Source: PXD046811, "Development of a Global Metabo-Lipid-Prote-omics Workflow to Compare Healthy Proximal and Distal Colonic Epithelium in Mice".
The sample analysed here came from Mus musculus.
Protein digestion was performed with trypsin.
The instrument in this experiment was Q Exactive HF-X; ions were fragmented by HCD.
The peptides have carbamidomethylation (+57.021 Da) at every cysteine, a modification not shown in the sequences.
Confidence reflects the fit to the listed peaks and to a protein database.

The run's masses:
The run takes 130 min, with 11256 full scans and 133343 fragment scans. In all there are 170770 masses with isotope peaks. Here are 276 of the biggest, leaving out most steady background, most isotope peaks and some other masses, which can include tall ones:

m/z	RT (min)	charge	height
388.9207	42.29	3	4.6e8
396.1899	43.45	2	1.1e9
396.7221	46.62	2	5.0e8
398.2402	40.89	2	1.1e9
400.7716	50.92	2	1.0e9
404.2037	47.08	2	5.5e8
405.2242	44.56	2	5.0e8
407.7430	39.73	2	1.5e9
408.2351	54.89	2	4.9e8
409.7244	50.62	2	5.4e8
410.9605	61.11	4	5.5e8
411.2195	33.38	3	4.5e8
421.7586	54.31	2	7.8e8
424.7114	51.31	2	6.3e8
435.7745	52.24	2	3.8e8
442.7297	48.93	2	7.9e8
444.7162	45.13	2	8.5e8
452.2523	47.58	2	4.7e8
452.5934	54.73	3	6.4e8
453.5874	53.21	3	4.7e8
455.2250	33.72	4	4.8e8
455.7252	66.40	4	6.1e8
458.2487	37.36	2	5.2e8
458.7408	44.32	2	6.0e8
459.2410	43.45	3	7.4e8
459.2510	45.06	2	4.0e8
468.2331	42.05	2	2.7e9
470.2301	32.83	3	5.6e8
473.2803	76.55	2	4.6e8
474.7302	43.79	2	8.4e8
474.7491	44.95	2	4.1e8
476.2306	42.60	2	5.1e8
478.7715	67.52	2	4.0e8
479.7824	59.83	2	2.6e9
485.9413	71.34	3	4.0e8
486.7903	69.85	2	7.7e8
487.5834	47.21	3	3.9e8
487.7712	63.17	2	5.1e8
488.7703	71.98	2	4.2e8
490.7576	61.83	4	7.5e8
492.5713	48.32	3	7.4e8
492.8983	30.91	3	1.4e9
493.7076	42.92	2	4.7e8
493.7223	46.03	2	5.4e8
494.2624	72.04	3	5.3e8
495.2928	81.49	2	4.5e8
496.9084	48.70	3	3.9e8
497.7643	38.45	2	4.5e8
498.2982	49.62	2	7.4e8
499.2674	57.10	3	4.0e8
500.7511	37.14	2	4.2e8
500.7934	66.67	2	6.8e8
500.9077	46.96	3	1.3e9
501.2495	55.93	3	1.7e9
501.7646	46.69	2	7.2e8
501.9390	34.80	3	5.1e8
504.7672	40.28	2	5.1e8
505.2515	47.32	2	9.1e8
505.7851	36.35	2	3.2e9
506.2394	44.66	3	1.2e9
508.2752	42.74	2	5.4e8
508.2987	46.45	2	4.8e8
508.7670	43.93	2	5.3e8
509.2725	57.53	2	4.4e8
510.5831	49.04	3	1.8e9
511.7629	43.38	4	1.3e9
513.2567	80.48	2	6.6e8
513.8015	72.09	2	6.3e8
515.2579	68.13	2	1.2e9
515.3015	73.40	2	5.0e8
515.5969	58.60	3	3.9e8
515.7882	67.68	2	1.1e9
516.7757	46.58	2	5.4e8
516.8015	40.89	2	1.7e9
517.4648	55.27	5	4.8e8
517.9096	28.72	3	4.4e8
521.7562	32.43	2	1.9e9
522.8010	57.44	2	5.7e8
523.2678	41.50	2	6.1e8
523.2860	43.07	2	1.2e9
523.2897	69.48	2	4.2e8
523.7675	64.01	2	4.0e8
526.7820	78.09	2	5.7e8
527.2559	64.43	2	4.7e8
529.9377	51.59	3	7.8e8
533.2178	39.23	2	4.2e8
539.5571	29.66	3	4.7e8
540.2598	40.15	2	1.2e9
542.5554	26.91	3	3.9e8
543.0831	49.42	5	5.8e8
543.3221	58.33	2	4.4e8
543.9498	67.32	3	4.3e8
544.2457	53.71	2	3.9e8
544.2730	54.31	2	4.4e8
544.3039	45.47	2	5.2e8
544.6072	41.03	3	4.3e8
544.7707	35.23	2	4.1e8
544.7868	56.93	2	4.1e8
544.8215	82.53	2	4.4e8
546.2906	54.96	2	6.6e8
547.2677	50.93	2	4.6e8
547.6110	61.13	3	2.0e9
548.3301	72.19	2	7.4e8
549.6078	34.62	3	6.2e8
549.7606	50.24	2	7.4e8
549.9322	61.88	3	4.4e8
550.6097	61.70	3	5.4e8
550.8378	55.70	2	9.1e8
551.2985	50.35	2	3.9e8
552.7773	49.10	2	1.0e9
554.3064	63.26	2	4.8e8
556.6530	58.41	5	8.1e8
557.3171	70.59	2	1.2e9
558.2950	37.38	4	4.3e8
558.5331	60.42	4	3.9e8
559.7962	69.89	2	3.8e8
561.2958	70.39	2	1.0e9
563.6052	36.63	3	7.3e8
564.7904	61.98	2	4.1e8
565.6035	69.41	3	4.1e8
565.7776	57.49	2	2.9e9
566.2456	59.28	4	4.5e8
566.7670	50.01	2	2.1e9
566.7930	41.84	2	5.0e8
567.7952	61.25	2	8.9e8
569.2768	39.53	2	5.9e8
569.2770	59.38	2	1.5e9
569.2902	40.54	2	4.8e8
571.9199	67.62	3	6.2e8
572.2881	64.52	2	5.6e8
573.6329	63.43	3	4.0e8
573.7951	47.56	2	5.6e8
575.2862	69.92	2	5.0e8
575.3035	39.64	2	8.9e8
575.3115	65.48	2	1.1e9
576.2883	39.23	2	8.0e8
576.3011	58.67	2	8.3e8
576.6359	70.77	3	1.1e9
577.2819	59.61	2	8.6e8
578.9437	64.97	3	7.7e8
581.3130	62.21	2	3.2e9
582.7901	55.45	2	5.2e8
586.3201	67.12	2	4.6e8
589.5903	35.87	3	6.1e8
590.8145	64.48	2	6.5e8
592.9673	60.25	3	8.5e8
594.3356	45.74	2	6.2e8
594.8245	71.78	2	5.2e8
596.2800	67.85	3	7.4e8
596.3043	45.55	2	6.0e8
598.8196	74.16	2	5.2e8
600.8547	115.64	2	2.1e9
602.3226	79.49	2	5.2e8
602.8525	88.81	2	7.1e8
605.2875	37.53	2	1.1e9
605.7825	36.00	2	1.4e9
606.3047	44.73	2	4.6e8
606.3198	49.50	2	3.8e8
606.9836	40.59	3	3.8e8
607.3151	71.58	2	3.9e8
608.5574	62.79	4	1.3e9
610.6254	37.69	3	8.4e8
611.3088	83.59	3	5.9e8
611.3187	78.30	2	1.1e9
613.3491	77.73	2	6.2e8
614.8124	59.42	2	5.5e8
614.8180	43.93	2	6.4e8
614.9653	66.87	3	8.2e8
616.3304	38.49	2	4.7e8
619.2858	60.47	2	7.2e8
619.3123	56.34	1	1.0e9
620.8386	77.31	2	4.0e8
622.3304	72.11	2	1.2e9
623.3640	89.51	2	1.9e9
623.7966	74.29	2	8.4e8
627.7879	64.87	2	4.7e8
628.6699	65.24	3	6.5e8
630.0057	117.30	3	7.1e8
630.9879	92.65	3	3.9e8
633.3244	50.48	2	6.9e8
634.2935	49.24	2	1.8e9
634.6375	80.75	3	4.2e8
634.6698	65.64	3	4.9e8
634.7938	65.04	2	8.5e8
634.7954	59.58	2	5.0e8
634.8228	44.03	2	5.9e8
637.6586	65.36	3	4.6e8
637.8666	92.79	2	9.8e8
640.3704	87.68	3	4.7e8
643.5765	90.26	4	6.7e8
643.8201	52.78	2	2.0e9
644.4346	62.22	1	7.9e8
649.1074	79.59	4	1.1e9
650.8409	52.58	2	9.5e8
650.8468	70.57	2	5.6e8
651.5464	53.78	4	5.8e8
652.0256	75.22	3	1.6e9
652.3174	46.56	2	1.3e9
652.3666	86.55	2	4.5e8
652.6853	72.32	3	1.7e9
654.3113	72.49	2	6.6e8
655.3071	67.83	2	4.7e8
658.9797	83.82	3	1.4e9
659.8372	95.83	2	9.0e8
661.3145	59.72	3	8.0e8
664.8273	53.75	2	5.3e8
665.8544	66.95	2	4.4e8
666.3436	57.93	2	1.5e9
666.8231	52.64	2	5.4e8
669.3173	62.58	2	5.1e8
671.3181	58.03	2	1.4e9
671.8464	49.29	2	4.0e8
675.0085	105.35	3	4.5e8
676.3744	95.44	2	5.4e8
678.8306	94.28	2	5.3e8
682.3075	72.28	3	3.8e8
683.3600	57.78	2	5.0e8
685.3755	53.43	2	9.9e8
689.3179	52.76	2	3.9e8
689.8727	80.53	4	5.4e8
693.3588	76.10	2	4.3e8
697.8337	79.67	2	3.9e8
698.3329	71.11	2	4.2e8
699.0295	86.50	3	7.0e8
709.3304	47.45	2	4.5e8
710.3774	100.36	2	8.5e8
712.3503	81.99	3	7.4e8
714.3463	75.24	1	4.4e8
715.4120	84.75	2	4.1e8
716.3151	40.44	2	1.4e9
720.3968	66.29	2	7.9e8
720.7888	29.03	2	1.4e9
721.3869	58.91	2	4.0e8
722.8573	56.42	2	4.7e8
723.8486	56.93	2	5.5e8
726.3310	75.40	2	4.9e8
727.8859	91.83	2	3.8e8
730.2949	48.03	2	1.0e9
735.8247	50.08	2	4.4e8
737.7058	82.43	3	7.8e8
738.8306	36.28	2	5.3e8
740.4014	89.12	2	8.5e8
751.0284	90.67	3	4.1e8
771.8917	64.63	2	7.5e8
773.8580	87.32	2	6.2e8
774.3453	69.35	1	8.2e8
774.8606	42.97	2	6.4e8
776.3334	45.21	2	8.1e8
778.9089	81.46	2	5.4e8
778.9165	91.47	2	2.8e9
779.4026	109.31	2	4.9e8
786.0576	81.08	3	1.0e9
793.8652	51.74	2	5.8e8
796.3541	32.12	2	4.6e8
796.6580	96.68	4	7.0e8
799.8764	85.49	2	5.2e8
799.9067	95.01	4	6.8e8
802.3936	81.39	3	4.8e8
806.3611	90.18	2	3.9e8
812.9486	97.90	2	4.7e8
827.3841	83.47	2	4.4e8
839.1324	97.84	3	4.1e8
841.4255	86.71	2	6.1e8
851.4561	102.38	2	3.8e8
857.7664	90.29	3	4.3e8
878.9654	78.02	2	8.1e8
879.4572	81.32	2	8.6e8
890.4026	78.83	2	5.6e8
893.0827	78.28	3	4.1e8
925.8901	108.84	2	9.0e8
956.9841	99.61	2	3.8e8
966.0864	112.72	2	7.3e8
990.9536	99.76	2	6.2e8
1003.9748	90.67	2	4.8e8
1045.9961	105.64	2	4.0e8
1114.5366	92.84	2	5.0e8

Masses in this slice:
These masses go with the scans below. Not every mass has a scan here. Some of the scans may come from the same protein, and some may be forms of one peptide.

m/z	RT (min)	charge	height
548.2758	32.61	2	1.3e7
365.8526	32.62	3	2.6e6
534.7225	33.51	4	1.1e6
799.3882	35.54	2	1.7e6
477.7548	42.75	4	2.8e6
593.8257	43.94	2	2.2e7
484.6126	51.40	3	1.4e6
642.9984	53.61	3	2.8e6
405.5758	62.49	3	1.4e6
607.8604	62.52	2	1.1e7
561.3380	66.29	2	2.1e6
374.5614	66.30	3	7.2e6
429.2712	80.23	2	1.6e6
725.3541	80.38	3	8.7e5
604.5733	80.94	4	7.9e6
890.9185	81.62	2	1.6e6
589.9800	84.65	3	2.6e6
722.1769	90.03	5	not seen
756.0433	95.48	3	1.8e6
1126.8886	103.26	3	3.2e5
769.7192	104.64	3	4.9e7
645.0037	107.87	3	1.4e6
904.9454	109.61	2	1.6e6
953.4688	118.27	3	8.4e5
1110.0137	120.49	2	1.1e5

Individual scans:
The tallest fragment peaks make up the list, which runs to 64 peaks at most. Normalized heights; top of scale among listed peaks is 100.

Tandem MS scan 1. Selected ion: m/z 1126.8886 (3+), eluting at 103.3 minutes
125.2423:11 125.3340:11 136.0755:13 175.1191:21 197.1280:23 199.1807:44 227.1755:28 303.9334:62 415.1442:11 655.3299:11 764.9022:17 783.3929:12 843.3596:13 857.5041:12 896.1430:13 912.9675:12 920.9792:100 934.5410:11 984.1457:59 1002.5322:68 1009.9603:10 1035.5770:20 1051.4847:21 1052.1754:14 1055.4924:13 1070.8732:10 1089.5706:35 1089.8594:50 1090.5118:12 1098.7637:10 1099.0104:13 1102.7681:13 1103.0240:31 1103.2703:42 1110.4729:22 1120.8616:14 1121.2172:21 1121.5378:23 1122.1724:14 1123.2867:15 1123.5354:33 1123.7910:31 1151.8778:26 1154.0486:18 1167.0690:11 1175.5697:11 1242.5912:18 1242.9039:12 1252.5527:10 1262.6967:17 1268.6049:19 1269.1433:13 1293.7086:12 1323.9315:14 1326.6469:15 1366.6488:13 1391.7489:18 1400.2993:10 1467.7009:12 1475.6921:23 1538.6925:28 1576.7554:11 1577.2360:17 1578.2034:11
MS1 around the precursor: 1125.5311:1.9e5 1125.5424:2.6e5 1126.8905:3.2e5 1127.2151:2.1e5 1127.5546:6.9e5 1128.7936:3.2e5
Candidate: ILSDPSDDTKGFFDPNTHENLTYLQLLER
Confidence: probable
Other contenders: none close
Labelled peaks:
175.1191 y_1
934.5410 y_7
1035.5770 y_8
1262.6967 y_10
1391.7489 y_11
764.9022 y_12^2
920.9792 y_15^2
1475.6921 y_25^2
1576.7554 y_27^2
227.1755 b_2
843.3596 b_8
1538.6925 b_14
1055.4924 b_10-17
199.1807 a_2
1121.2172 precursor-17^3
415.1442 internal DPSD
136.0755 Y immonium

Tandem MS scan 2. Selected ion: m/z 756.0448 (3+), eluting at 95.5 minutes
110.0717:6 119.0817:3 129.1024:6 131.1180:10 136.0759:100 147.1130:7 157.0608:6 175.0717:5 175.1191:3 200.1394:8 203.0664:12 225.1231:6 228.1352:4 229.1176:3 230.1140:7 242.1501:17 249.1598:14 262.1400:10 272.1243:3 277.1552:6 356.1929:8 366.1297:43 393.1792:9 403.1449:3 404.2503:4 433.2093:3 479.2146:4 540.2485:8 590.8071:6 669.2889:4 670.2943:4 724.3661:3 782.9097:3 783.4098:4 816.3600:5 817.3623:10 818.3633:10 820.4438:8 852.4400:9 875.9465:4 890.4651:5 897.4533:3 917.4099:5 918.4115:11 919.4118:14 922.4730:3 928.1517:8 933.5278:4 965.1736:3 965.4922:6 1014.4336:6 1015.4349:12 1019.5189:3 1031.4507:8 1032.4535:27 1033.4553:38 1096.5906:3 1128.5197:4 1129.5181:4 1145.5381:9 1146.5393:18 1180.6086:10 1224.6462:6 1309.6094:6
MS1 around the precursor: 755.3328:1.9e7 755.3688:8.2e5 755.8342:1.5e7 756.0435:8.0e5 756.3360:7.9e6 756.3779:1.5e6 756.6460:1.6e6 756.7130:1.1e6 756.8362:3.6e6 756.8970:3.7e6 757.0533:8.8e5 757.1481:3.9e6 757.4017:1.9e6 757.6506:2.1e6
Candidate: IDSAEWGVDLPSVEAQLGSHR
Confidence: probable
Other contenders: none close
Labelled peaks:
175.1191 y_1
897.4533 y_8
1180.6086 y_11
590.8071 y_11^2
782.9097 y_15^2
875.9465 y_16^2
229.1176 b_2
110.0717 H immonium
783.4098 y_15^2 M+1
Looks chimeric with: IQNIGEQGHMALLGHSLGAYISTLDKEK, 4+, precursor 756.65. Ions: y_1 147.1130, b_2 242.1501, b_3 356.1929, y_3 404.2503, y_7 820.4438, y_8 933.5278, y_9 1096.5906, y_11 1224.6462

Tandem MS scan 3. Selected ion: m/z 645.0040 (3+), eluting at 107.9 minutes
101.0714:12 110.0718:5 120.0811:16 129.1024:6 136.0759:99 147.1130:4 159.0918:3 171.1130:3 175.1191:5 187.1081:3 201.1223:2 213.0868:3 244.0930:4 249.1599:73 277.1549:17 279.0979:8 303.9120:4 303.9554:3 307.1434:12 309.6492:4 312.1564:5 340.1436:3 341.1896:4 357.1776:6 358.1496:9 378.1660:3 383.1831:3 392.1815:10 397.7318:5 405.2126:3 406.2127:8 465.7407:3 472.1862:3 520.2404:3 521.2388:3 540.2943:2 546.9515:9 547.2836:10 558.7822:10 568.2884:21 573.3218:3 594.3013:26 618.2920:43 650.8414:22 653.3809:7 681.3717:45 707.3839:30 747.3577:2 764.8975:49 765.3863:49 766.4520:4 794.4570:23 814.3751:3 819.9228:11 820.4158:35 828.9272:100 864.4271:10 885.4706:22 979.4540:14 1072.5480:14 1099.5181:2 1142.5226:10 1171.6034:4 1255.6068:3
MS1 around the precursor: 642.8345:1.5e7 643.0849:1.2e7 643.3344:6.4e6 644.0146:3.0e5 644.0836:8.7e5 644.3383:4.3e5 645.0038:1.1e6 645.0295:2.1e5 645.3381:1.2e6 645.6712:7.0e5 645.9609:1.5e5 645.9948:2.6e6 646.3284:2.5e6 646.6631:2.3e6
Candidate: YLQDLLAWVEENQRR
Confidence: secure
Other contenders: none close
Labelled peaks:
175.1191 y_1
573.3218 y_4
465.7407 y_7^2
558.7822 y_8^2
594.3013 y_9^2
650.8414 y_10^2
707.3839 y_11^2
764.8975 y_12^2
828.9272 y_13^2
885.4706 y_14^2
277.1549 b_2
405.2126 b_3
520.2404 b_4
814.3751 y_6-17
819.9228 y_13-18^2
820.4158 y_13-17^2
249.1599 a_2
244.0930 internal QD
357.1776 internal LQD
101.0714 Q immonium
136.0759 Y immonium
159.0918 W immonium
Looks chimeric with: HGYPLILYDVFPDVCK, 3+, precursor 645.99. Ions: y_1 147.1130, y_2 307.1434, b_3 358.1496, y_3 406.2127, y_4 521.2388, b_5 568.2884, y_5 618.2920, b_6 681.3717, b_7 794.4570, y_7 864.4271, y_8 979.4540, b_9 1072.5480, y_9 1142.5226, y_10 1255.6068

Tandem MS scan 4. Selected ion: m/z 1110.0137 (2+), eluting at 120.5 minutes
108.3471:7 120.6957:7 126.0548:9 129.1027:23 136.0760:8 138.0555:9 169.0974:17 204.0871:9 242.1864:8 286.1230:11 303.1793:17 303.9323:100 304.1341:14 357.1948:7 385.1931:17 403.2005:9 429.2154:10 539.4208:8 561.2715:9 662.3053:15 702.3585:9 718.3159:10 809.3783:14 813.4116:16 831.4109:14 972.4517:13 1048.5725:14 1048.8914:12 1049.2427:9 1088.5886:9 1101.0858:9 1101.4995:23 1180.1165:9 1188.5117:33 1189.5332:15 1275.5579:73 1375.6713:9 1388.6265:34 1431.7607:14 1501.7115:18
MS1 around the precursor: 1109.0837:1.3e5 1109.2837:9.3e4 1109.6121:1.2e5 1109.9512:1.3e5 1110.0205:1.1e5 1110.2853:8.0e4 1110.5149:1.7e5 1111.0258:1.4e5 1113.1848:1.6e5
Candidate: AMTVWELISSEYFTEEQR
Confidence: probable
Other contenders: none close
Labelled peaks:
303.1793 y_2
561.2715 y_4
662.3053 y_5
809.3783 y_6
972.4517 y_7
1101.4995 y_8
1188.5117 y_9
1275.5579 y_10
1388.6265 y_11
1501.7115 y_12
304.1341 b_3
403.2005 b_4
718.3159 b_6
831.4109 b_7
286.1230 b_3-18
385.1931 b_4-18
813.4116 b_7-18
429.2154 internal WEL
136.0760 Y immonium

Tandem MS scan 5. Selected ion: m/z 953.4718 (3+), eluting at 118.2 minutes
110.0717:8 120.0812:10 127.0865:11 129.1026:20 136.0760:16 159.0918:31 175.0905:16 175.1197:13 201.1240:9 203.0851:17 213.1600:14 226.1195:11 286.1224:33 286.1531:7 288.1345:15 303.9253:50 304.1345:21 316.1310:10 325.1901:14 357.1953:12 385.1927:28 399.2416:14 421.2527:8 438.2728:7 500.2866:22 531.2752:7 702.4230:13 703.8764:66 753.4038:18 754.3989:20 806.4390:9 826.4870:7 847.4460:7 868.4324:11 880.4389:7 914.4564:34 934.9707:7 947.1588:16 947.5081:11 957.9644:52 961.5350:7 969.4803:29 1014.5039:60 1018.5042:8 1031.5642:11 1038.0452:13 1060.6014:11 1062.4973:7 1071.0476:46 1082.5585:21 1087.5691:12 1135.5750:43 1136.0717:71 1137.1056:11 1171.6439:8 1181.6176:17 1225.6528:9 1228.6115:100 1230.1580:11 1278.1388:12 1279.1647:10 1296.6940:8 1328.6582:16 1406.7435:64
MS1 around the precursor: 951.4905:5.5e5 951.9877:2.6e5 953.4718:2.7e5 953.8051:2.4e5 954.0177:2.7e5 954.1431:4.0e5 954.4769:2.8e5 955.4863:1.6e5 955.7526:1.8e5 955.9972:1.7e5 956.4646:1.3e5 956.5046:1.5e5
Candidate: AMTVWELISSEYFTEEQRQELLR
Confidence: probable
Other contenders: none close
Labelled peaks:
175.1197 y_1
914.4564 y_14^2
957.9644 y_15^2
1014.5039 y_16^2
1071.0476 y_17^2
1135.5750 y_18^2
1228.6115 y_19^2
1278.1388 y_20^2
1328.6582 y_21^2
203.0851 b_2
304.1345 b_3
399.2416 y_6-17^2
286.1224 b_3-18
385.1927 b_4-18
175.0905 a_2
201.1240 internal TV
286.1531 internal VW
288.1345 internal WE-28
316.1310 internal WE
120.0812 F immonium
136.0760 Y immonium
159.0918 W immonium
1136.0717 y_18^2 M+1

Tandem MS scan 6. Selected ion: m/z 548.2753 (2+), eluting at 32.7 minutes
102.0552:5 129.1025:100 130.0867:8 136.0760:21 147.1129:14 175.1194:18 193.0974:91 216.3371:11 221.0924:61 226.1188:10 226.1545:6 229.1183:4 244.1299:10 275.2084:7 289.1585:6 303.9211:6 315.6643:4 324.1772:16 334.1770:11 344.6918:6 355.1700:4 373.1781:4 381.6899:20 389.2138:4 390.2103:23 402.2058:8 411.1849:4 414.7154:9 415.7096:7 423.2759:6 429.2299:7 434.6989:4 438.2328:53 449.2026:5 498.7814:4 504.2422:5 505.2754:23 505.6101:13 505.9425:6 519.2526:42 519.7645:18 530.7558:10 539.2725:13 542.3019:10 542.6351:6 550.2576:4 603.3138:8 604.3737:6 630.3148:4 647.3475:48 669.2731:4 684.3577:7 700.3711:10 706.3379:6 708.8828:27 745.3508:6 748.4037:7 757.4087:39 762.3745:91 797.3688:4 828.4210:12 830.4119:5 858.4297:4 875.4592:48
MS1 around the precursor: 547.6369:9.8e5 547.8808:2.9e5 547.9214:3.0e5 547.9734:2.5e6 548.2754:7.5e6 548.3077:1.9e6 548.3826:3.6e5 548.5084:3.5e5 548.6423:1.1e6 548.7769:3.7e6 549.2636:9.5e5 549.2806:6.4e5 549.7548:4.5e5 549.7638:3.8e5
Candidate: GYLDKETNR
Confidence: secure
Other contenders: none close
Labelled peaks:
175.1194 y_1
289.1585 y_2
390.2103 y_3
519.2526 y_4
647.3475 y_5
324.1772 y_5^2
762.3745 y_6
381.6899 y_6^2
875.4592 y_7
438.2328 y_7^2
519.7645 y_8^2
221.0924 b_2
334.1770 b_3
449.2026 b_4
706.3379 b_6
630.3148 y_5-17
315.6643 y_5-17^2
745.3508 y_6-17
858.4297 y_7-17
429.2299 y_7-18^2
193.0974 a_2
539.2725 precursor-18^2
229.1183 internal LD
244.1299 internal DK
102.0552 E immonium
136.0760 Y immonium

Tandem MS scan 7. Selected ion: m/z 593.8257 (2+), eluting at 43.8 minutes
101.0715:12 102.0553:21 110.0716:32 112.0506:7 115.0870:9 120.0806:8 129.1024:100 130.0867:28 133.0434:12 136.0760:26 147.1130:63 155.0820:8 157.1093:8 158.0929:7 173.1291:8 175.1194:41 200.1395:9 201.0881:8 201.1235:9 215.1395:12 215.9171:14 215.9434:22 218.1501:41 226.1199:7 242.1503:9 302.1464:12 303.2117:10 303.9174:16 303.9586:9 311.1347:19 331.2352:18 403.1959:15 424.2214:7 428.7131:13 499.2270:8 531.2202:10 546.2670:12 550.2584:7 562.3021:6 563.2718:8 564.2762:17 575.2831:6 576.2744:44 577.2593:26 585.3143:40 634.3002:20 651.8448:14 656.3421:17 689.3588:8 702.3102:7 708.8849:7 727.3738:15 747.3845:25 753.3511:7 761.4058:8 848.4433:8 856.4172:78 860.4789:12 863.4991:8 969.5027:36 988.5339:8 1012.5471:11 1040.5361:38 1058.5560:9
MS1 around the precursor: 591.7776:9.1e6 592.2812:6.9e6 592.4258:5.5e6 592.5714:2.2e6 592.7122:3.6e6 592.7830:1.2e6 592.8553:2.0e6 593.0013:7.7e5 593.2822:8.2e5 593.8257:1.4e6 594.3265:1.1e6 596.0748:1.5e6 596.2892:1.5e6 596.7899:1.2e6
Candidate: RQELEAELAK
Confidence: secure
Other contenders: none close
Labelled peaks:
147.1130 y_1
218.1501 y_2
331.2352 y_3
656.3421 b_5
727.3738 b_6
856.4172 b_7
428.7131 b_7^2
969.5027 b_8
1040.5361 b_9
129.1024 y_1-18
130.0867 y_1-17
200.1395 y_2-18
201.1235 y_2-17
1012.5471 a_9
585.3143 precursor-17^2
101.0715 Q immonium
102.0553 E immonium

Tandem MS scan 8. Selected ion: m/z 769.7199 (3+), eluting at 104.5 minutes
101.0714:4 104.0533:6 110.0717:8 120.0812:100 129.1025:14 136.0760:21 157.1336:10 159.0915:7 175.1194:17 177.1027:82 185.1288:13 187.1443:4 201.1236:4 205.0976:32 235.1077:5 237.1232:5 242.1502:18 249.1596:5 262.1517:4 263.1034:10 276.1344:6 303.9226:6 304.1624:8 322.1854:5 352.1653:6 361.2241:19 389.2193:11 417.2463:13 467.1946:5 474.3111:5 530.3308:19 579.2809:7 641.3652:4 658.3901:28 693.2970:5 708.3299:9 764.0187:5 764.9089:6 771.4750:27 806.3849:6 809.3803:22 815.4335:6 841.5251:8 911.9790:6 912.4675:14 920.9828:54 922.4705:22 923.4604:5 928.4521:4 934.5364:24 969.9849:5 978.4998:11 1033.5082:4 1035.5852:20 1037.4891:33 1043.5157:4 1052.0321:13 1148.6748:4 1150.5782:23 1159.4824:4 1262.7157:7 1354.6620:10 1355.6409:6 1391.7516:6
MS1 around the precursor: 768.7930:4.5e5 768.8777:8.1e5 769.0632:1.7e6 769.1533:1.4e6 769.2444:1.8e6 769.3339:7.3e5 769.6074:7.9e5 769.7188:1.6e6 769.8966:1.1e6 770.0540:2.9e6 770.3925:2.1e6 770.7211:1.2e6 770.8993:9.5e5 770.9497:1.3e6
Relative to scan 1, this peptide measures about 1071.51 Da lighter. The peaks in common include scan 1's y_1, y_7, y_8, y_10, y_11, y_12^2 and y_15^2. Shifted by that mass: scan 1's b_14 to 467.1946 (b_4 here).
Candidate: GFFDPNTHENLTYLQLLER
Confidence: secure
Other contenders: none close
Labelled peaks:
175.1194 y_1
304.1624 y_2
417.2463 y_3
530.3308 y_4
658.3901 y_5
771.4750 y_6
934.5364 y_7
1035.5852 y_8
1148.6748 y_9
1262.7157 y_10
1391.7516 y_11
764.9089 y_12^2
815.4335 y_13^2
920.9828 y_15^2
978.4998 y_16^2
1052.0321 y_17^2
205.0976 b_2
352.1653 b_3
467.1946 b_4
1159.4824 b_10
641.3652 y_5-17
911.9790 y_15-18^2
912.4675 y_15-17^2
969.9849 y_16-17^2
1043.5157 y_17-17^2
177.1027 a_2
235.1077 internal FD-28
242.1502 internal LQ
263.1034 internal FD
693.2970 internal PNTHEN
101.0714 Q immonium
110.0717 H immonium
120.0812 F immonium
136.0760 Y immonium

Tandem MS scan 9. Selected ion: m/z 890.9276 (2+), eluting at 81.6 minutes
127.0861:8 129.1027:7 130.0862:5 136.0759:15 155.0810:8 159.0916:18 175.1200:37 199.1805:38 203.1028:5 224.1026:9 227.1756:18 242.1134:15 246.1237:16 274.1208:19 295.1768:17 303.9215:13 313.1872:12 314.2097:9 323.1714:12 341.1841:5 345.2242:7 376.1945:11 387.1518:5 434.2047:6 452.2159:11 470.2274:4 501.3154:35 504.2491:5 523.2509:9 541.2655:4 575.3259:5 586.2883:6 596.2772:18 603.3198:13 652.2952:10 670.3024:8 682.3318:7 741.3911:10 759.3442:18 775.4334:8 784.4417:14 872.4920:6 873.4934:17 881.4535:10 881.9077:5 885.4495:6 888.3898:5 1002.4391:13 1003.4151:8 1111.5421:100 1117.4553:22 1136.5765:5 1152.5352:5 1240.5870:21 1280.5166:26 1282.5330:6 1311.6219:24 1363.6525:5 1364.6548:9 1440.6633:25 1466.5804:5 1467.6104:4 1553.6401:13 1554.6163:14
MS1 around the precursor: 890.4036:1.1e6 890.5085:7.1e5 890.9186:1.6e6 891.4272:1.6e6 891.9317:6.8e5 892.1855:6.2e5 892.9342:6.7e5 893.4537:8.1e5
Candidate: GPSVEAEPEYTFEGLR
Confidence: secure
Other contenders: none close
Labelled peaks:
175.1200 y_1
345.2242 y_3
885.4495 y_7
1111.5421 y_9
1240.5870 y_10
1311.6219 y_11
1440.6633 y_12
155.0810 b_2
242.1134 b_3
341.1841 b_4
470.2274 b_5
541.2655 b_6
670.3024 b_7
603.3198 y_5-18
224.1026 b_3-18
323.1714 b_4-18
452.2159 b_5-18
523.2509 b_6-18
652.2952 b_7-18
127.0861 a_2
313.1872 a_4
881.9077 precursor-18^2
136.0759 Y immonium

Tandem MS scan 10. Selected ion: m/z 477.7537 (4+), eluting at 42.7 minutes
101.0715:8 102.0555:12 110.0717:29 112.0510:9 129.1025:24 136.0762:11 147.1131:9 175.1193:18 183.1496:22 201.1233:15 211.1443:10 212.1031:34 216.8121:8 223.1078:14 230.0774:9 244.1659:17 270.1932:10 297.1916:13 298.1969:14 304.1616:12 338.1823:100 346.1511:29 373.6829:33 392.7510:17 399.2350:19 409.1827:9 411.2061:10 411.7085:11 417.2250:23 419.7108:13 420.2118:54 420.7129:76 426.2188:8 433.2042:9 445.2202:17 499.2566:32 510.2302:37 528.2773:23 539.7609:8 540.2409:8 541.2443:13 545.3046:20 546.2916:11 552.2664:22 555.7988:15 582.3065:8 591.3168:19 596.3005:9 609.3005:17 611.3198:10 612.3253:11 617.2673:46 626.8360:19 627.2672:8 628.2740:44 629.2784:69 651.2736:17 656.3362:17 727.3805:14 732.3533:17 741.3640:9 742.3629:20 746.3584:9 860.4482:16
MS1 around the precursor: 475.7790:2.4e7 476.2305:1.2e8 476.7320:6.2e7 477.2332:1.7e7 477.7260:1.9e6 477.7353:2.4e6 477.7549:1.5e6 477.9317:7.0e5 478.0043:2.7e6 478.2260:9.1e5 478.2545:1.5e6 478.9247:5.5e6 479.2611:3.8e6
Candidate: RLEEQAALHKADIEER
Confidence: secure
Other contenders: none close
Labelled peaks:
175.1193 y_1
304.1616 y_2
433.2042 y_3
546.2916 y_4
732.3533 y_6
860.4482 y_7
499.2566 y_8^2
555.7988 y_9^2
591.3168 y_10^2
626.8360 y_11^2
270.1932 b_2
399.2350 b_3
528.2773 b_4
656.3362 b_5
727.3805 b_6
582.3065 y_10-18^2
101.0715 Q immonium
102.0555 E immonium
110.0717 H immonium

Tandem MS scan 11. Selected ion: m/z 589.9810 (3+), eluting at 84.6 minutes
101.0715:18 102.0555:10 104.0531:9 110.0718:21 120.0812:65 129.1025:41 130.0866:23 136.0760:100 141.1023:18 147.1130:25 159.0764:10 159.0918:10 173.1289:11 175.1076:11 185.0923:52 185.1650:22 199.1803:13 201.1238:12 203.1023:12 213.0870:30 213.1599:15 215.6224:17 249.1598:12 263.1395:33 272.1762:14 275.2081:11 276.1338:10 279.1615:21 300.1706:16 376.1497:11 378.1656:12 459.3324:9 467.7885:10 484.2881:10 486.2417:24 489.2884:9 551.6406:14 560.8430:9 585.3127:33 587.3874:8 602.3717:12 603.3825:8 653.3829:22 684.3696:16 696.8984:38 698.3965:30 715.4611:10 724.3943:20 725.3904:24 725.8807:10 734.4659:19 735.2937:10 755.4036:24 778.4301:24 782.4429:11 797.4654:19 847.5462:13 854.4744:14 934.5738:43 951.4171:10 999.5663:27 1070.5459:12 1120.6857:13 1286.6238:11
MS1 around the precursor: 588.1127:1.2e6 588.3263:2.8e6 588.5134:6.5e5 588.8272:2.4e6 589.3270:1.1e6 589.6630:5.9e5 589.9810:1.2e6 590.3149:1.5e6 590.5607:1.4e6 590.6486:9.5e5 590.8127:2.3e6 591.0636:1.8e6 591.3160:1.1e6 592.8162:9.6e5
Candidate: DPYSGQSVSLFQALKK
Confidence: secure
Other contenders: none close
Labelled peaks:
147.1130 y_1
275.2081 y_2
459.3324 y_4
587.3874 y_5
734.4659 y_6
847.5462 y_7
934.5738 y_8
467.7885 y_8^2
1120.6857 y_10
560.8430 y_10^2
653.3829 y_12^2
696.8984 y_13^2
778.4301 y_14^2
551.6406 y_15^3
213.0870 b_2
376.1497 b_3
735.2937 b_7
129.1025 y_1-18
130.0866 y_1-17
185.0923 a_2
173.1289 internal SL-28
201.1238 internal SL
276.1338 internal FQ
101.0715 Q immonium
120.0812 F immonium
136.0760 Y immonium
Looks chimeric with: TRNNVLVLYSESEVAAESHLK, 4+, precursor 590.56. Ions: y_4 484.2881, b_4 486.2417, b_5 585.3127, y_6 684.3696, b_6 698.3965, y_7 755.4036, b_7 797.4654, y_8 854.4744, y_10 1070.5459, y_12 1286.6238

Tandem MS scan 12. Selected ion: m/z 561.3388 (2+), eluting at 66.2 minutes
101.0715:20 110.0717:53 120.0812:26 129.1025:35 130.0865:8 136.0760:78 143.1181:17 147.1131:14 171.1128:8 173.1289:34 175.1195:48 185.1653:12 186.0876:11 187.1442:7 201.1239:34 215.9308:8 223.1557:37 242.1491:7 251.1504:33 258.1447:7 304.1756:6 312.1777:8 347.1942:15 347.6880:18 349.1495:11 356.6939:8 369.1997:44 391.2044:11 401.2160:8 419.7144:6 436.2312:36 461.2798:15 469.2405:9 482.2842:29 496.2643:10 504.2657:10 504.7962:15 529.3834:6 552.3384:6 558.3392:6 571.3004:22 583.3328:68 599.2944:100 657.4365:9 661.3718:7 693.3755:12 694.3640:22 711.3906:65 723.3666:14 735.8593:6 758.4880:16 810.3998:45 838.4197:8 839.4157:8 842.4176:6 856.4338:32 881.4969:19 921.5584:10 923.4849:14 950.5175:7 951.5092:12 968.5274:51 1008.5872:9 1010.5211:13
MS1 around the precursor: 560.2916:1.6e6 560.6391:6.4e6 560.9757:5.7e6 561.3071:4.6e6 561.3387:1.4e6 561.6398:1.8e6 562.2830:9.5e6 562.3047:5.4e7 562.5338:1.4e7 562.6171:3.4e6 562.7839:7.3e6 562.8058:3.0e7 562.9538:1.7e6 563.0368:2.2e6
Candidate: LSYTQLLKR
Confidence: secure
Other contenders: none close
Labelled peaks:
175.1195 y_1
529.3834 y_4
657.4365 y_5
758.4880 y_6
921.5584 y_7
461.2798 y_7^2
1008.5872 y_8
504.7962 y_8^2
201.1239 b_2
173.1289 a_2
552.3384 precursor-18^2
101.0715 Q immonium
136.0760 Y immonium
Looks chimeric with: HIANYISGIQTIGHR, 3+, precursor 560.64. Ions: b_2 251.1504, y_2 312.1777, y_3 369.1997, b_4 436.2312, y_4 482.2842, y_5 583.3328, b_5 599.2944, y_6 711.3906, b_8 856.4338, y_8 881.4969, y_9 968.5274

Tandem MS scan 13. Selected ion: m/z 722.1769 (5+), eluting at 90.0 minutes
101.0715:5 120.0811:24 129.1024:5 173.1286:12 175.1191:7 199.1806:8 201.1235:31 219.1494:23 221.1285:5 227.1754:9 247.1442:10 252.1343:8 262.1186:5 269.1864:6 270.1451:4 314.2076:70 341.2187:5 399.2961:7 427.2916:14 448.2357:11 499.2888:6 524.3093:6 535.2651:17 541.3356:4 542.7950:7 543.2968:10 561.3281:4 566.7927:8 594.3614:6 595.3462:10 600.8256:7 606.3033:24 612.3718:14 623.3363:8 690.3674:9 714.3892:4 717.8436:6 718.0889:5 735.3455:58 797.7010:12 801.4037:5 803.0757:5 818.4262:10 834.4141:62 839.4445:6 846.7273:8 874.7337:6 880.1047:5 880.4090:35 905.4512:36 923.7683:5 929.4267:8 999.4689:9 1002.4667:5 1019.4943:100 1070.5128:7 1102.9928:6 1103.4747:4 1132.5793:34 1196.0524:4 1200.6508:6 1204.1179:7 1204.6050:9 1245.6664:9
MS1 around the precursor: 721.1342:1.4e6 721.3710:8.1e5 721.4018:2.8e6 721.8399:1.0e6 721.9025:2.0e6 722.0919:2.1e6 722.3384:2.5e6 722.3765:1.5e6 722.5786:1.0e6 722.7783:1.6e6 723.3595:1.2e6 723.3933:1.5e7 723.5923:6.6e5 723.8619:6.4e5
Candidate: STQGAEEVLKTHEEQLKEAQAVPATLQELEATK
Confidence: uncertain
Other contenders: none close
Labelled peaks:
448.2357 y_4
561.3281 y_5
690.3674 y_6
818.4262 y_7
1200.6508 y_11
600.8256 y_11^2
1019.4943 b_18^2
1204.1179 b_22^2
803.0757 b_22^3
129.1024 y_1-18
801.4037 y_7-17
543.2968 y_10-18^2
101.0715 Q immonium
Looks chimeric with: GGFLACGPLYAYR, 2+, precursor 722.86. Ions: y_1 175.1191, b_3 262.1186, y_7 839.4445, y_8 999.4689, y_9 1070.5128

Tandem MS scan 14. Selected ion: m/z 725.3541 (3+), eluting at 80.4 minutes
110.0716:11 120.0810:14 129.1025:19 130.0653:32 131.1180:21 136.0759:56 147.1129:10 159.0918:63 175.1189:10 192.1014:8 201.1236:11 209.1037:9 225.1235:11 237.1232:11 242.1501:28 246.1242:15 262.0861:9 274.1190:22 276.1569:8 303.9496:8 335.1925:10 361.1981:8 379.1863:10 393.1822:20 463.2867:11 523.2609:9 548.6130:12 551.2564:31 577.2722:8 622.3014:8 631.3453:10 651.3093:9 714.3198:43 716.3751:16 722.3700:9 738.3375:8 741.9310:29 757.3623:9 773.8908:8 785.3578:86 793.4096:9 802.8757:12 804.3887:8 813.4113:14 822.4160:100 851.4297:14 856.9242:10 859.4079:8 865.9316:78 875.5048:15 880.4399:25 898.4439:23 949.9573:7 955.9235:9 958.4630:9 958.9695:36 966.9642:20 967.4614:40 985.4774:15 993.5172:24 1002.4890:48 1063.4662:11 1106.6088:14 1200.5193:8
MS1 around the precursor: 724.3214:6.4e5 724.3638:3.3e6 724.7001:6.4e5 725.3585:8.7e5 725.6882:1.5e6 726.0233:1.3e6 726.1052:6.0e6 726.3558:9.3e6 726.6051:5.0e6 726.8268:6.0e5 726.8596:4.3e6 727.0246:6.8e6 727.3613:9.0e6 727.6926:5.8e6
Candidate: LQNTLIQYHSIEEDEWR
Confidence: probable
Other contenders: none close
Labelled peaks:
175.1189 y_1
361.1981 y_2
1063.4662 y_8
1200.5193 y_9
802.8757 y_12^2
859.4079 y_13^2
966.9642 y_15^2
242.1501 b_2
958.4630 y_15-17^2
225.1235 b_2-17
898.4439 b_15-18^2
110.0716 H immonium
136.0759 Y immonium
159.0918 W immonium
967.4614 y_15^2 M+1

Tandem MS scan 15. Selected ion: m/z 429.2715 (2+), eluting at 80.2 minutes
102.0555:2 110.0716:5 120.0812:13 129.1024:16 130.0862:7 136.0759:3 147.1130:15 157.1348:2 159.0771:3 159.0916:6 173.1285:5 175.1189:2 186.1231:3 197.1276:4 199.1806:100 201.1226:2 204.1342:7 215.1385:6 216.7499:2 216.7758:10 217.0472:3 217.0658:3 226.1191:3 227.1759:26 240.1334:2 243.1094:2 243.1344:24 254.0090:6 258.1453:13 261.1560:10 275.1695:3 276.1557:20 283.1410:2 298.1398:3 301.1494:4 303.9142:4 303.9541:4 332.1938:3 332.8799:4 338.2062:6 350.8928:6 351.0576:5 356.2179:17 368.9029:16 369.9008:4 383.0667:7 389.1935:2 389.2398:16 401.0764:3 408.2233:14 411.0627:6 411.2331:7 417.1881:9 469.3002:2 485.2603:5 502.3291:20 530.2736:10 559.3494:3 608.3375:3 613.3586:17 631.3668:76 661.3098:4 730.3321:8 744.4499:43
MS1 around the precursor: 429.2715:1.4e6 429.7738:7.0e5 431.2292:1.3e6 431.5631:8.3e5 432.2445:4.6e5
Candidate: LLELLEK
Confidence: outside chance
Other contenders: IIEIIEK - outside chance; LIELLEK - outside chance; LIEILEK - outside chance
Labelled peaks, assuming the first:
147.1130 y_1
276.1557 y_2
389.2398 y_3
502.3291 y_4
631.3668 y_5
744.4499 y_6
227.1759 b_2
356.2179 b_3
469.3002 b_4
129.1024 y_1-18
130.0862 y_1-17
258.1453 y_2-18
613.3586 y_5-18
338.2062 b_3-18
199.1806 a_2
215.1385 internal LE-28
243.1344 internal LE
485.2603 internal ELLE
102.0555 E immonium

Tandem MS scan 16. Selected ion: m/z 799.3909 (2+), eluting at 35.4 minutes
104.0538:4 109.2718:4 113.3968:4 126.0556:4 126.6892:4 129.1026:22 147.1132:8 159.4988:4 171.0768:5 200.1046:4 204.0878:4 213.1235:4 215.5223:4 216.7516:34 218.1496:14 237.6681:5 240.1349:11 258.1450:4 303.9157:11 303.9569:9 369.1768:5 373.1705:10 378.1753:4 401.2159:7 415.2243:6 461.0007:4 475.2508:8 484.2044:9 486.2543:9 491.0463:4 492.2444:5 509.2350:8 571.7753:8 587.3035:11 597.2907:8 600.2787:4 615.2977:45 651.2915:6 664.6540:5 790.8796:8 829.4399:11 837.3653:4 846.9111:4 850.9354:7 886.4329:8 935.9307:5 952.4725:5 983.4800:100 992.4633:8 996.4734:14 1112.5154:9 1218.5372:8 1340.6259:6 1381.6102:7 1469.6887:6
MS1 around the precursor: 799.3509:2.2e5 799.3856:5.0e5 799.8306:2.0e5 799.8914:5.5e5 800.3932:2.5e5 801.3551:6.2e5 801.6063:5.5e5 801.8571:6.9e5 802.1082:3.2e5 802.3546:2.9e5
Candidate: KEDLEPPAQDQEAK
Confidence: secure
Other contenders: none close
Labelled peaks:
147.1132 y_1
218.1496 y_2
475.2508 y_4
886.4329 y_8
983.4800 y_9
492.2444 y_9^2
1112.5154 y_10
1340.6259 y_12
1469.6887 y_13
258.1450 b_2
373.1705 b_3
486.2543 b_4
615.2977 b_5
129.1026 y_1-18
240.1349 b_2-18
597.2907 b_5-18
587.3035 a_5
790.8796 precursor-17^2
200.1046 internal AQ
509.2350 internal PPAQD

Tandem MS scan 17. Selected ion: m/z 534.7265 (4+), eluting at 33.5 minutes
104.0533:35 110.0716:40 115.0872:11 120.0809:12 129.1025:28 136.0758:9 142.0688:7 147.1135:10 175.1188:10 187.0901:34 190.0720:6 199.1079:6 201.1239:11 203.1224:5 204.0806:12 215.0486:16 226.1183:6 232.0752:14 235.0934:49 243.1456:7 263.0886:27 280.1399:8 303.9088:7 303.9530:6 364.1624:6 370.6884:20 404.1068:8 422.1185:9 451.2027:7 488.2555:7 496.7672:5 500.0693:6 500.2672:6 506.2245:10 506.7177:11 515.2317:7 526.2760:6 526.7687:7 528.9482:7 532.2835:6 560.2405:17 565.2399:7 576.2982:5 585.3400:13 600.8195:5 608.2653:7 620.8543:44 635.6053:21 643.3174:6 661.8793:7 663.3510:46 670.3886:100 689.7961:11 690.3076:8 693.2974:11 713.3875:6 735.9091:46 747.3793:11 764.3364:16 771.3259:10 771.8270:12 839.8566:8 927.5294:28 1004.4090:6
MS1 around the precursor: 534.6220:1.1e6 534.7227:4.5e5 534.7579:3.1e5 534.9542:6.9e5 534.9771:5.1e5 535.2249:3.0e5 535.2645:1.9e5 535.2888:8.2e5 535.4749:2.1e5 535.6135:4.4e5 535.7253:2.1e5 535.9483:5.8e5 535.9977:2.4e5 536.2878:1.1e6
Candidate: ACPEHYYADQHAQTCER
Confidence: probable
Other contenders: none close
Labelled peaks:
175.1188 y_1
565.2399 y_4
693.2974 y_5
764.3364 y_6
451.2027 y_7^2
515.2317 y_8^2
608.2653 y_10^2
689.7961 y_11^2
771.3259 y_12^2
839.8566 y_13^2
560.2405 y_13^3
635.6053 y_15^3
232.0752 b_2
506.2245 y_8-18^2
506.7177 y_8-17^2
204.0806 a_2
364.1624 internal PEH
110.0716 H immonium
136.0758 Y immonium
771.8270 y_12^2 M+1

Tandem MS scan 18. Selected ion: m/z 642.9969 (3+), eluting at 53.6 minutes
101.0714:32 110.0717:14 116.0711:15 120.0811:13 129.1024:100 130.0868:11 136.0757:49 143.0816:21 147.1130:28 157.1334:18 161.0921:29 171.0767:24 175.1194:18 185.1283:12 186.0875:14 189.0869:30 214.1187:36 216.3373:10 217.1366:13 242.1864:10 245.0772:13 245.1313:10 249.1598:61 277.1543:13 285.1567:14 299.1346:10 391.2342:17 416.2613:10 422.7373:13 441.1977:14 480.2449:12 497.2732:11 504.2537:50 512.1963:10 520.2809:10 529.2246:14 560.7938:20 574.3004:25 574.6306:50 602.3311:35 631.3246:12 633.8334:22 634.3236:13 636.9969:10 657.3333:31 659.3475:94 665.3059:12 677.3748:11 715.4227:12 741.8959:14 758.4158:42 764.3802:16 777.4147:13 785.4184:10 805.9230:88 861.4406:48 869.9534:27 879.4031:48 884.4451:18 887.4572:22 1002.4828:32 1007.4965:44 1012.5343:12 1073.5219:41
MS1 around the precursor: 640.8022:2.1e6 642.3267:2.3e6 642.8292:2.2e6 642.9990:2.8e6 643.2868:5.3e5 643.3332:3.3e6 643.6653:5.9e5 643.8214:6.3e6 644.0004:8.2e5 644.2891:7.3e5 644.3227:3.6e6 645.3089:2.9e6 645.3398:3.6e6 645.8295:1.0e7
Candidate: STQGAEEVLKTHEEQLK
Confidence: secure
Other contenders: none close
Labelled peaks:
147.1130 y_1
884.4451 y_7
1012.5343 y_8
677.3748 y_11^2
741.8959 y_12^2
777.4147 y_13^2
805.9230 y_14^2
869.9534 y_15^2
189.0869 b_2
129.1024 y_1-18
130.0868 y_1-17
242.1864 y_2-18
861.4406 y_15-17^2
171.0767 b_2-18
299.1346 b_3-18
161.0921 a_2
636.9969 precursor-18^3
101.0714 Q immonium
110.0717 H immonium
Looks chimeric with: VNADEVGGEALGR, 2+, precursor 643.82. Ions: y_1 175.1194, b_2 214.1187, b_3 285.1567, y_4 416.2613, b_5 529.2246, y_7 659.3475, y_8 758.4158, y_9 887.4572, y_10 1002.4828, y_11 1073.5219

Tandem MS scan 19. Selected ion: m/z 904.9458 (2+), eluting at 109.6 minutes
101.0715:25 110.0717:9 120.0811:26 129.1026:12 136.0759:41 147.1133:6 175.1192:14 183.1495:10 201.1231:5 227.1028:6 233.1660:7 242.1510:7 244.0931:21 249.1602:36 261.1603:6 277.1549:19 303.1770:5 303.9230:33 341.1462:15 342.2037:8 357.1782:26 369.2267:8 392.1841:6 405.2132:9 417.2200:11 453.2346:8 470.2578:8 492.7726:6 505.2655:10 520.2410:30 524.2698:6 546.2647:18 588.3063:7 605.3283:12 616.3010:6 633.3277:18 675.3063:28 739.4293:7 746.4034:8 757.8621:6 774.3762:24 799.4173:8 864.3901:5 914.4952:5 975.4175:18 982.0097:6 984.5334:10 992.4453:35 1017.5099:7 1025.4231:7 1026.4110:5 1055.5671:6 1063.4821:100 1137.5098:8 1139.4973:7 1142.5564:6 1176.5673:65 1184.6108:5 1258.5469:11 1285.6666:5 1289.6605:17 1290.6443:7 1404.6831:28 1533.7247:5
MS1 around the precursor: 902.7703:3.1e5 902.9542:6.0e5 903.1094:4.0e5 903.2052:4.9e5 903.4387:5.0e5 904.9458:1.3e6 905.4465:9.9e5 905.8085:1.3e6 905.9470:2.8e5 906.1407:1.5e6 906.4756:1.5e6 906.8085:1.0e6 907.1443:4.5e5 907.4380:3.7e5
Against scan 3, the neutral mass is about 124.11 Da lighter. The peaks in common include scan 3's b_2, b_3, b_4 and y_1.
Candidate: YLQDLLAW[Dioxidation]VEENQR
Confidence: probable
Other contenders: none close
Labelled peaks:
175.1192 y_1
303.1770 y_2
417.2200 y_3
546.2647 y_4
675.3063 y_5
774.3762 y_6
992.4453 y_7
1063.4821 y_8
1176.5673 y_9
1289.6605 y_10
1404.6831 y_11
277.1549 b_2
405.2132 b_3
520.2410 b_4
633.3277 b_5
746.4034 b_6
975.4175 y_7-17
757.8621 y_12-18^2
616.3010 b_5-17
1017.5099 b_8-18
249.1602 a_2
605.3283 a_5
242.1510 internal LQ
244.0931 internal QD
342.2037 internal DLL
357.1782 internal LQD
101.0715 Q immonium
136.0759 Y immonium

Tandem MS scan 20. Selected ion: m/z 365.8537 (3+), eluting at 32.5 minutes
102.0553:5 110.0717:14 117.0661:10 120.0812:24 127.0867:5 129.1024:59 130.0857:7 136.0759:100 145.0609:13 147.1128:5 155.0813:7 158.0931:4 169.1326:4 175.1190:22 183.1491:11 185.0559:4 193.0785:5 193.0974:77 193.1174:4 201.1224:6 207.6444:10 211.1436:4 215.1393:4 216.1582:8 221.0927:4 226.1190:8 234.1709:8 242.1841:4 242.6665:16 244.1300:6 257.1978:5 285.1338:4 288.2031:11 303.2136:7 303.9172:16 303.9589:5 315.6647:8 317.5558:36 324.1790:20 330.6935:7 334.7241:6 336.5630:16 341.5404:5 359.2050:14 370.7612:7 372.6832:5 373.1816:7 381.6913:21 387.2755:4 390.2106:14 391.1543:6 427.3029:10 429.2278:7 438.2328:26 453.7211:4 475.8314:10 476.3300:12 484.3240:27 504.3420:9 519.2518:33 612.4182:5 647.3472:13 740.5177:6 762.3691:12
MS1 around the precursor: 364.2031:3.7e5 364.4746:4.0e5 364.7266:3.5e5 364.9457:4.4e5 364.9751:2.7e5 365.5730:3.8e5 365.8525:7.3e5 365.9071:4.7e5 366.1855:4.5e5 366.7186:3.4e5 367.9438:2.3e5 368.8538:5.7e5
The same neutral mass as scan 6, at another charge and at about the same time. Shared peaks include scan 6's y_1, y_3, y_4, y_5, y_5^2, y_6, y_6^2 and y_7^2.
Candidate: GYLDKETNR
Confidence: secure
Other contenders: none close
Labelled peaks:
175.1190 y_1
390.2106 y_3
519.2518 y_4
647.3472 y_5
324.1790 y_5^2
762.3691 y_6
381.6913 y_6^2
438.2328 y_7^2
221.0927 b_2
158.0931 y_1-17
373.1816 y_3-17
315.6647 y_5-17^2
372.6832 y_6-18^2
429.2278 y_7-18^2
193.0974 a_2
244.1300 internal DK
102.0553 E immonium
136.0759 Y immonium

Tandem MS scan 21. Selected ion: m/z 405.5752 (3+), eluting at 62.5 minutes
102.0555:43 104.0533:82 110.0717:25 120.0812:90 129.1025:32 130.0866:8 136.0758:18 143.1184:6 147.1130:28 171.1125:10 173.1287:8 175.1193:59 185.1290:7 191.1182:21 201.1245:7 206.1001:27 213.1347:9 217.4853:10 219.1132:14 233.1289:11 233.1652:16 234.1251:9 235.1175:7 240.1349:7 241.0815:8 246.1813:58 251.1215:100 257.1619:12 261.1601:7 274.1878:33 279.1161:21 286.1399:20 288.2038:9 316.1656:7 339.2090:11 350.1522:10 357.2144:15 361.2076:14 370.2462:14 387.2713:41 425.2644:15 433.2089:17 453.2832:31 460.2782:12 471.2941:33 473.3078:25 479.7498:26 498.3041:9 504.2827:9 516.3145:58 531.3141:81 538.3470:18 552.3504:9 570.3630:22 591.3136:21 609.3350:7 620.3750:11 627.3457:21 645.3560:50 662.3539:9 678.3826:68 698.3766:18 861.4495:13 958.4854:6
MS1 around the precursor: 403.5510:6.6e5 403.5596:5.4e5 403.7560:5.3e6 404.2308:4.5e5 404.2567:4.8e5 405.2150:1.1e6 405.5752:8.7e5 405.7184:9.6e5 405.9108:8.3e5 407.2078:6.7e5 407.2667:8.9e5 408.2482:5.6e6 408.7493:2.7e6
Candidate: KQITVEELVR
Confidence: secure
Other contenders: none close
Labelled peaks:
175.1193 y_1
274.1878 y_2
387.2713 y_3
516.3145 y_4
645.3560 y_5
257.1619 b_2
370.2462 b_3
471.2941 b_4
570.3630 b_5
498.3041 y_4-18
627.3457 y_5-18
240.1349 b_2-17
120.0812 b_2-18^2
453.2832 b_4-18
552.3504 b_5-18
102.0555 E immonium
Looks chimeric with: MFAVDVK, 2+, precursor 405.21. Ions: y_1 147.1130, y_2 246.1813, b_2 279.1161, b_3 350.1522, y_3 361.2076, y_4 460.2782, y_5 531.3141, y_6 678.3826

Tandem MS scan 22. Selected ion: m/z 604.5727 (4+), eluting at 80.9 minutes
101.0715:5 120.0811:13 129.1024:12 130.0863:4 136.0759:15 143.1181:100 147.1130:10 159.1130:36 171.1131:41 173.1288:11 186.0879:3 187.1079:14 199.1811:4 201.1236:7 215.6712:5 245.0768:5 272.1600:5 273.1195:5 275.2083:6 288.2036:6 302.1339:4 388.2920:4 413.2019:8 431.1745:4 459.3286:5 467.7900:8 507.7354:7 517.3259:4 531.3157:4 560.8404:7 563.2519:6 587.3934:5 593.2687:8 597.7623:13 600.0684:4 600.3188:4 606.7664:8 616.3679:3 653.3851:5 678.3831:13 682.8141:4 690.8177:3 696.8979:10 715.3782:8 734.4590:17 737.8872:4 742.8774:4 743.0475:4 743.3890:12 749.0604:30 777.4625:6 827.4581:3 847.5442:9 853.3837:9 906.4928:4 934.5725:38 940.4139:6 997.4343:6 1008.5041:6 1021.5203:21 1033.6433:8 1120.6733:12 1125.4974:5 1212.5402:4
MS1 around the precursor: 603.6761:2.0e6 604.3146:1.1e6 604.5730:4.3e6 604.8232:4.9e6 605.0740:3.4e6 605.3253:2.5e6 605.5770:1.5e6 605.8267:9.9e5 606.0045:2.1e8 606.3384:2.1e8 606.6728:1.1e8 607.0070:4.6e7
Relative to scan 11, this peptide measures about 647.34 Da heavier. Recurring here: scan 11's y_6, y_7, y_8, y_8^2, y_10, y_10^2, y_12^2 and y_13^2.
Candidate: AVTGYRDPYSGQSVSLFQALKK
Confidence: secure
Other contenders: none close
Labelled peaks:
147.1130 y_1
275.2083 y_2
388.2920 y_3
459.3286 y_4
587.3934 y_5
734.4590 y_6
847.5442 y_7
934.5725 y_8
467.7900 y_8^2
1033.6433 y_9
517.3259 y_9^2
1120.6733 y_10
560.8404 y_10^2
653.3851 y_12^2
696.8979 y_13^2
715.3782 y_19^3
749.0604 y_20^3
171.1131 b_2
272.1600 b_3
129.1024 y_1-18
130.0863 y_1-17
682.8141 b_13-18^2
143.1181 a_2
600.0684 precursor-18^4
600.3188 precursor-17^4
173.1288 internal VT-28
186.0879 internal GQ
201.1236 internal VT
273.1195 internal SGQ
101.0715 Q immonium
120.0811 F immonium
136.0759 Y immonium
Looks chimeric with: SVDEVFGEVVK, 2+, precursor 604.31. Ions: b_2 187.1079, b_3 302.1339, y_5 531.3157, y_6 678.3831, y_8 906.4928, y_9 1021.5203

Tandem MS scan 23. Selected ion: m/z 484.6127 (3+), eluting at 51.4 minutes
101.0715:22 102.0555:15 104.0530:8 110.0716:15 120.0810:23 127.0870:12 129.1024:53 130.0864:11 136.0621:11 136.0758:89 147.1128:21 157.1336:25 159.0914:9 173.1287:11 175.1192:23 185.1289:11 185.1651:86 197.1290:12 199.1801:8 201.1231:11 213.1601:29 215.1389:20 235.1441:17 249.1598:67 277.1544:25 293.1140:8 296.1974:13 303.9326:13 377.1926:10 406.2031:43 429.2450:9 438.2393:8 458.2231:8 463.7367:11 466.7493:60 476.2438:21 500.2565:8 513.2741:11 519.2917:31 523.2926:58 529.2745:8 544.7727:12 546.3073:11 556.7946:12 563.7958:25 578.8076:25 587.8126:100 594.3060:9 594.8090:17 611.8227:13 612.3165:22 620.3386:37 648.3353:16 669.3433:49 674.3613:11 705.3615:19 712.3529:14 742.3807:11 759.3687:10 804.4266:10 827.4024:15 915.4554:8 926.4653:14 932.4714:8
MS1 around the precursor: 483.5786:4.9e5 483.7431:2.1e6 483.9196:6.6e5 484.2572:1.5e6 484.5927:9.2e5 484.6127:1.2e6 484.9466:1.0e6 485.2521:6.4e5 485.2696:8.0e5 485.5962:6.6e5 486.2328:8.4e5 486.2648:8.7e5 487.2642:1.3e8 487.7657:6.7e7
Candidate: IVITVVEEHERK
Confidence: secure
Other contenders: none close
Labelled peaks:
147.1128 y_1
827.4024 y_6
926.4653 y_7
463.7367 y_7^2
513.2741 y_8^2
563.7958 y_9^2
620.3386 y_10^2
213.1601 b_2
129.1024 y_1-18
130.0864 y_1-17
611.8227 y_10-17^2
185.1651 a_2
102.0555 E immonium
110.0716 H immonium
Looks chimeric with: FREIQQELSSGR, 3+, precursor 483.92. Ions: y_1 175.1192, y_4 406.2031, y_5 519.2917, b_4 546.3073, y_6 648.3353, b_5 674.3613

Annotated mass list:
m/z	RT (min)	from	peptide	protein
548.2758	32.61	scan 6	GYLDKETNR	Plec
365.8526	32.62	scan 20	GYLDKETNR	Plec
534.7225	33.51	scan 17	ACPEHYYADQHAQTCER	Pcsk5
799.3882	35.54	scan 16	KEDLEPPAQDQEAK	Sncg
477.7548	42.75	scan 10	RLEEQAALHKADIEER	Plec
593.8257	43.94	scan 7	RQELEAELAK	Plec
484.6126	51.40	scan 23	IVITVVEEHERK	Plec
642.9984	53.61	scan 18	STQGAEEVLKTHEEQLK	Plec
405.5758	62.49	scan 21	KQITVEELVR	Plec
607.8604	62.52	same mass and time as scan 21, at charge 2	KQITVEELVR	Plec
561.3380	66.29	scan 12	LSYTQLLKR	Plec
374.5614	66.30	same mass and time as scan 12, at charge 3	LSYTQLLKR	Plec
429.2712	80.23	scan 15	LLELLEK (I or L uncertain)	Plec (or a close relative)
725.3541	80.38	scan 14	LQNTLIQYHSIEEDEWR	Stard4
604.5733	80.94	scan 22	AVTGYRDPYSGQSVSLFQALKK	Plec
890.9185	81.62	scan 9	GPSVEAEPEYTFEGLR	Plec
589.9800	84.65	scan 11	DPYSGQSVSLFQALKK	Plec
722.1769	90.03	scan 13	STQGAEEVLKTHEEQLKEAQAVPATLQELEATK (uncertain)	Plec, if the peptide is right
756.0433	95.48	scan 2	IDSAEWGVDLPSVEAQLGSHR	Plec
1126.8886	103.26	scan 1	ILSDPSDDTKGFFDPNTHENLTYLQLLER	Plec (or a close relative)
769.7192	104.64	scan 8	GFFDPNTHENLTYLQLLER	Plec (or a close relative)
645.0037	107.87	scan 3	YLQDLLAWVEENQRR	Plec
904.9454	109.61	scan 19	YLQDLLAW[Dioxidation]VEENQR	Plec
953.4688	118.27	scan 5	AMTVWELISSEYFTEEQRQELLR	Plec
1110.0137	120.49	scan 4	AMTVWELISSEYFTEEQR	Plec

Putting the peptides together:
- Scans 1, 2, 3, 4, 5, 6, 7, 8, 9, 10, 11, 12, 15, 18, 19, 20, 21, 22 and 23: 18 peptides of Plectin (Plec, Q9QXS1). These scans cover residues 669-704, 1242-1258, 1895-1904, 2024-2039, 2779-2794, 2986-3014, 3102-3113, 3245-3266, 3305-3313, 3394-3416, 3766-3772, 3999-4007 and 4034-4043 of its 4691 residues. 3 of the peptides could also come from a close relative. Scan 13 may belong here too.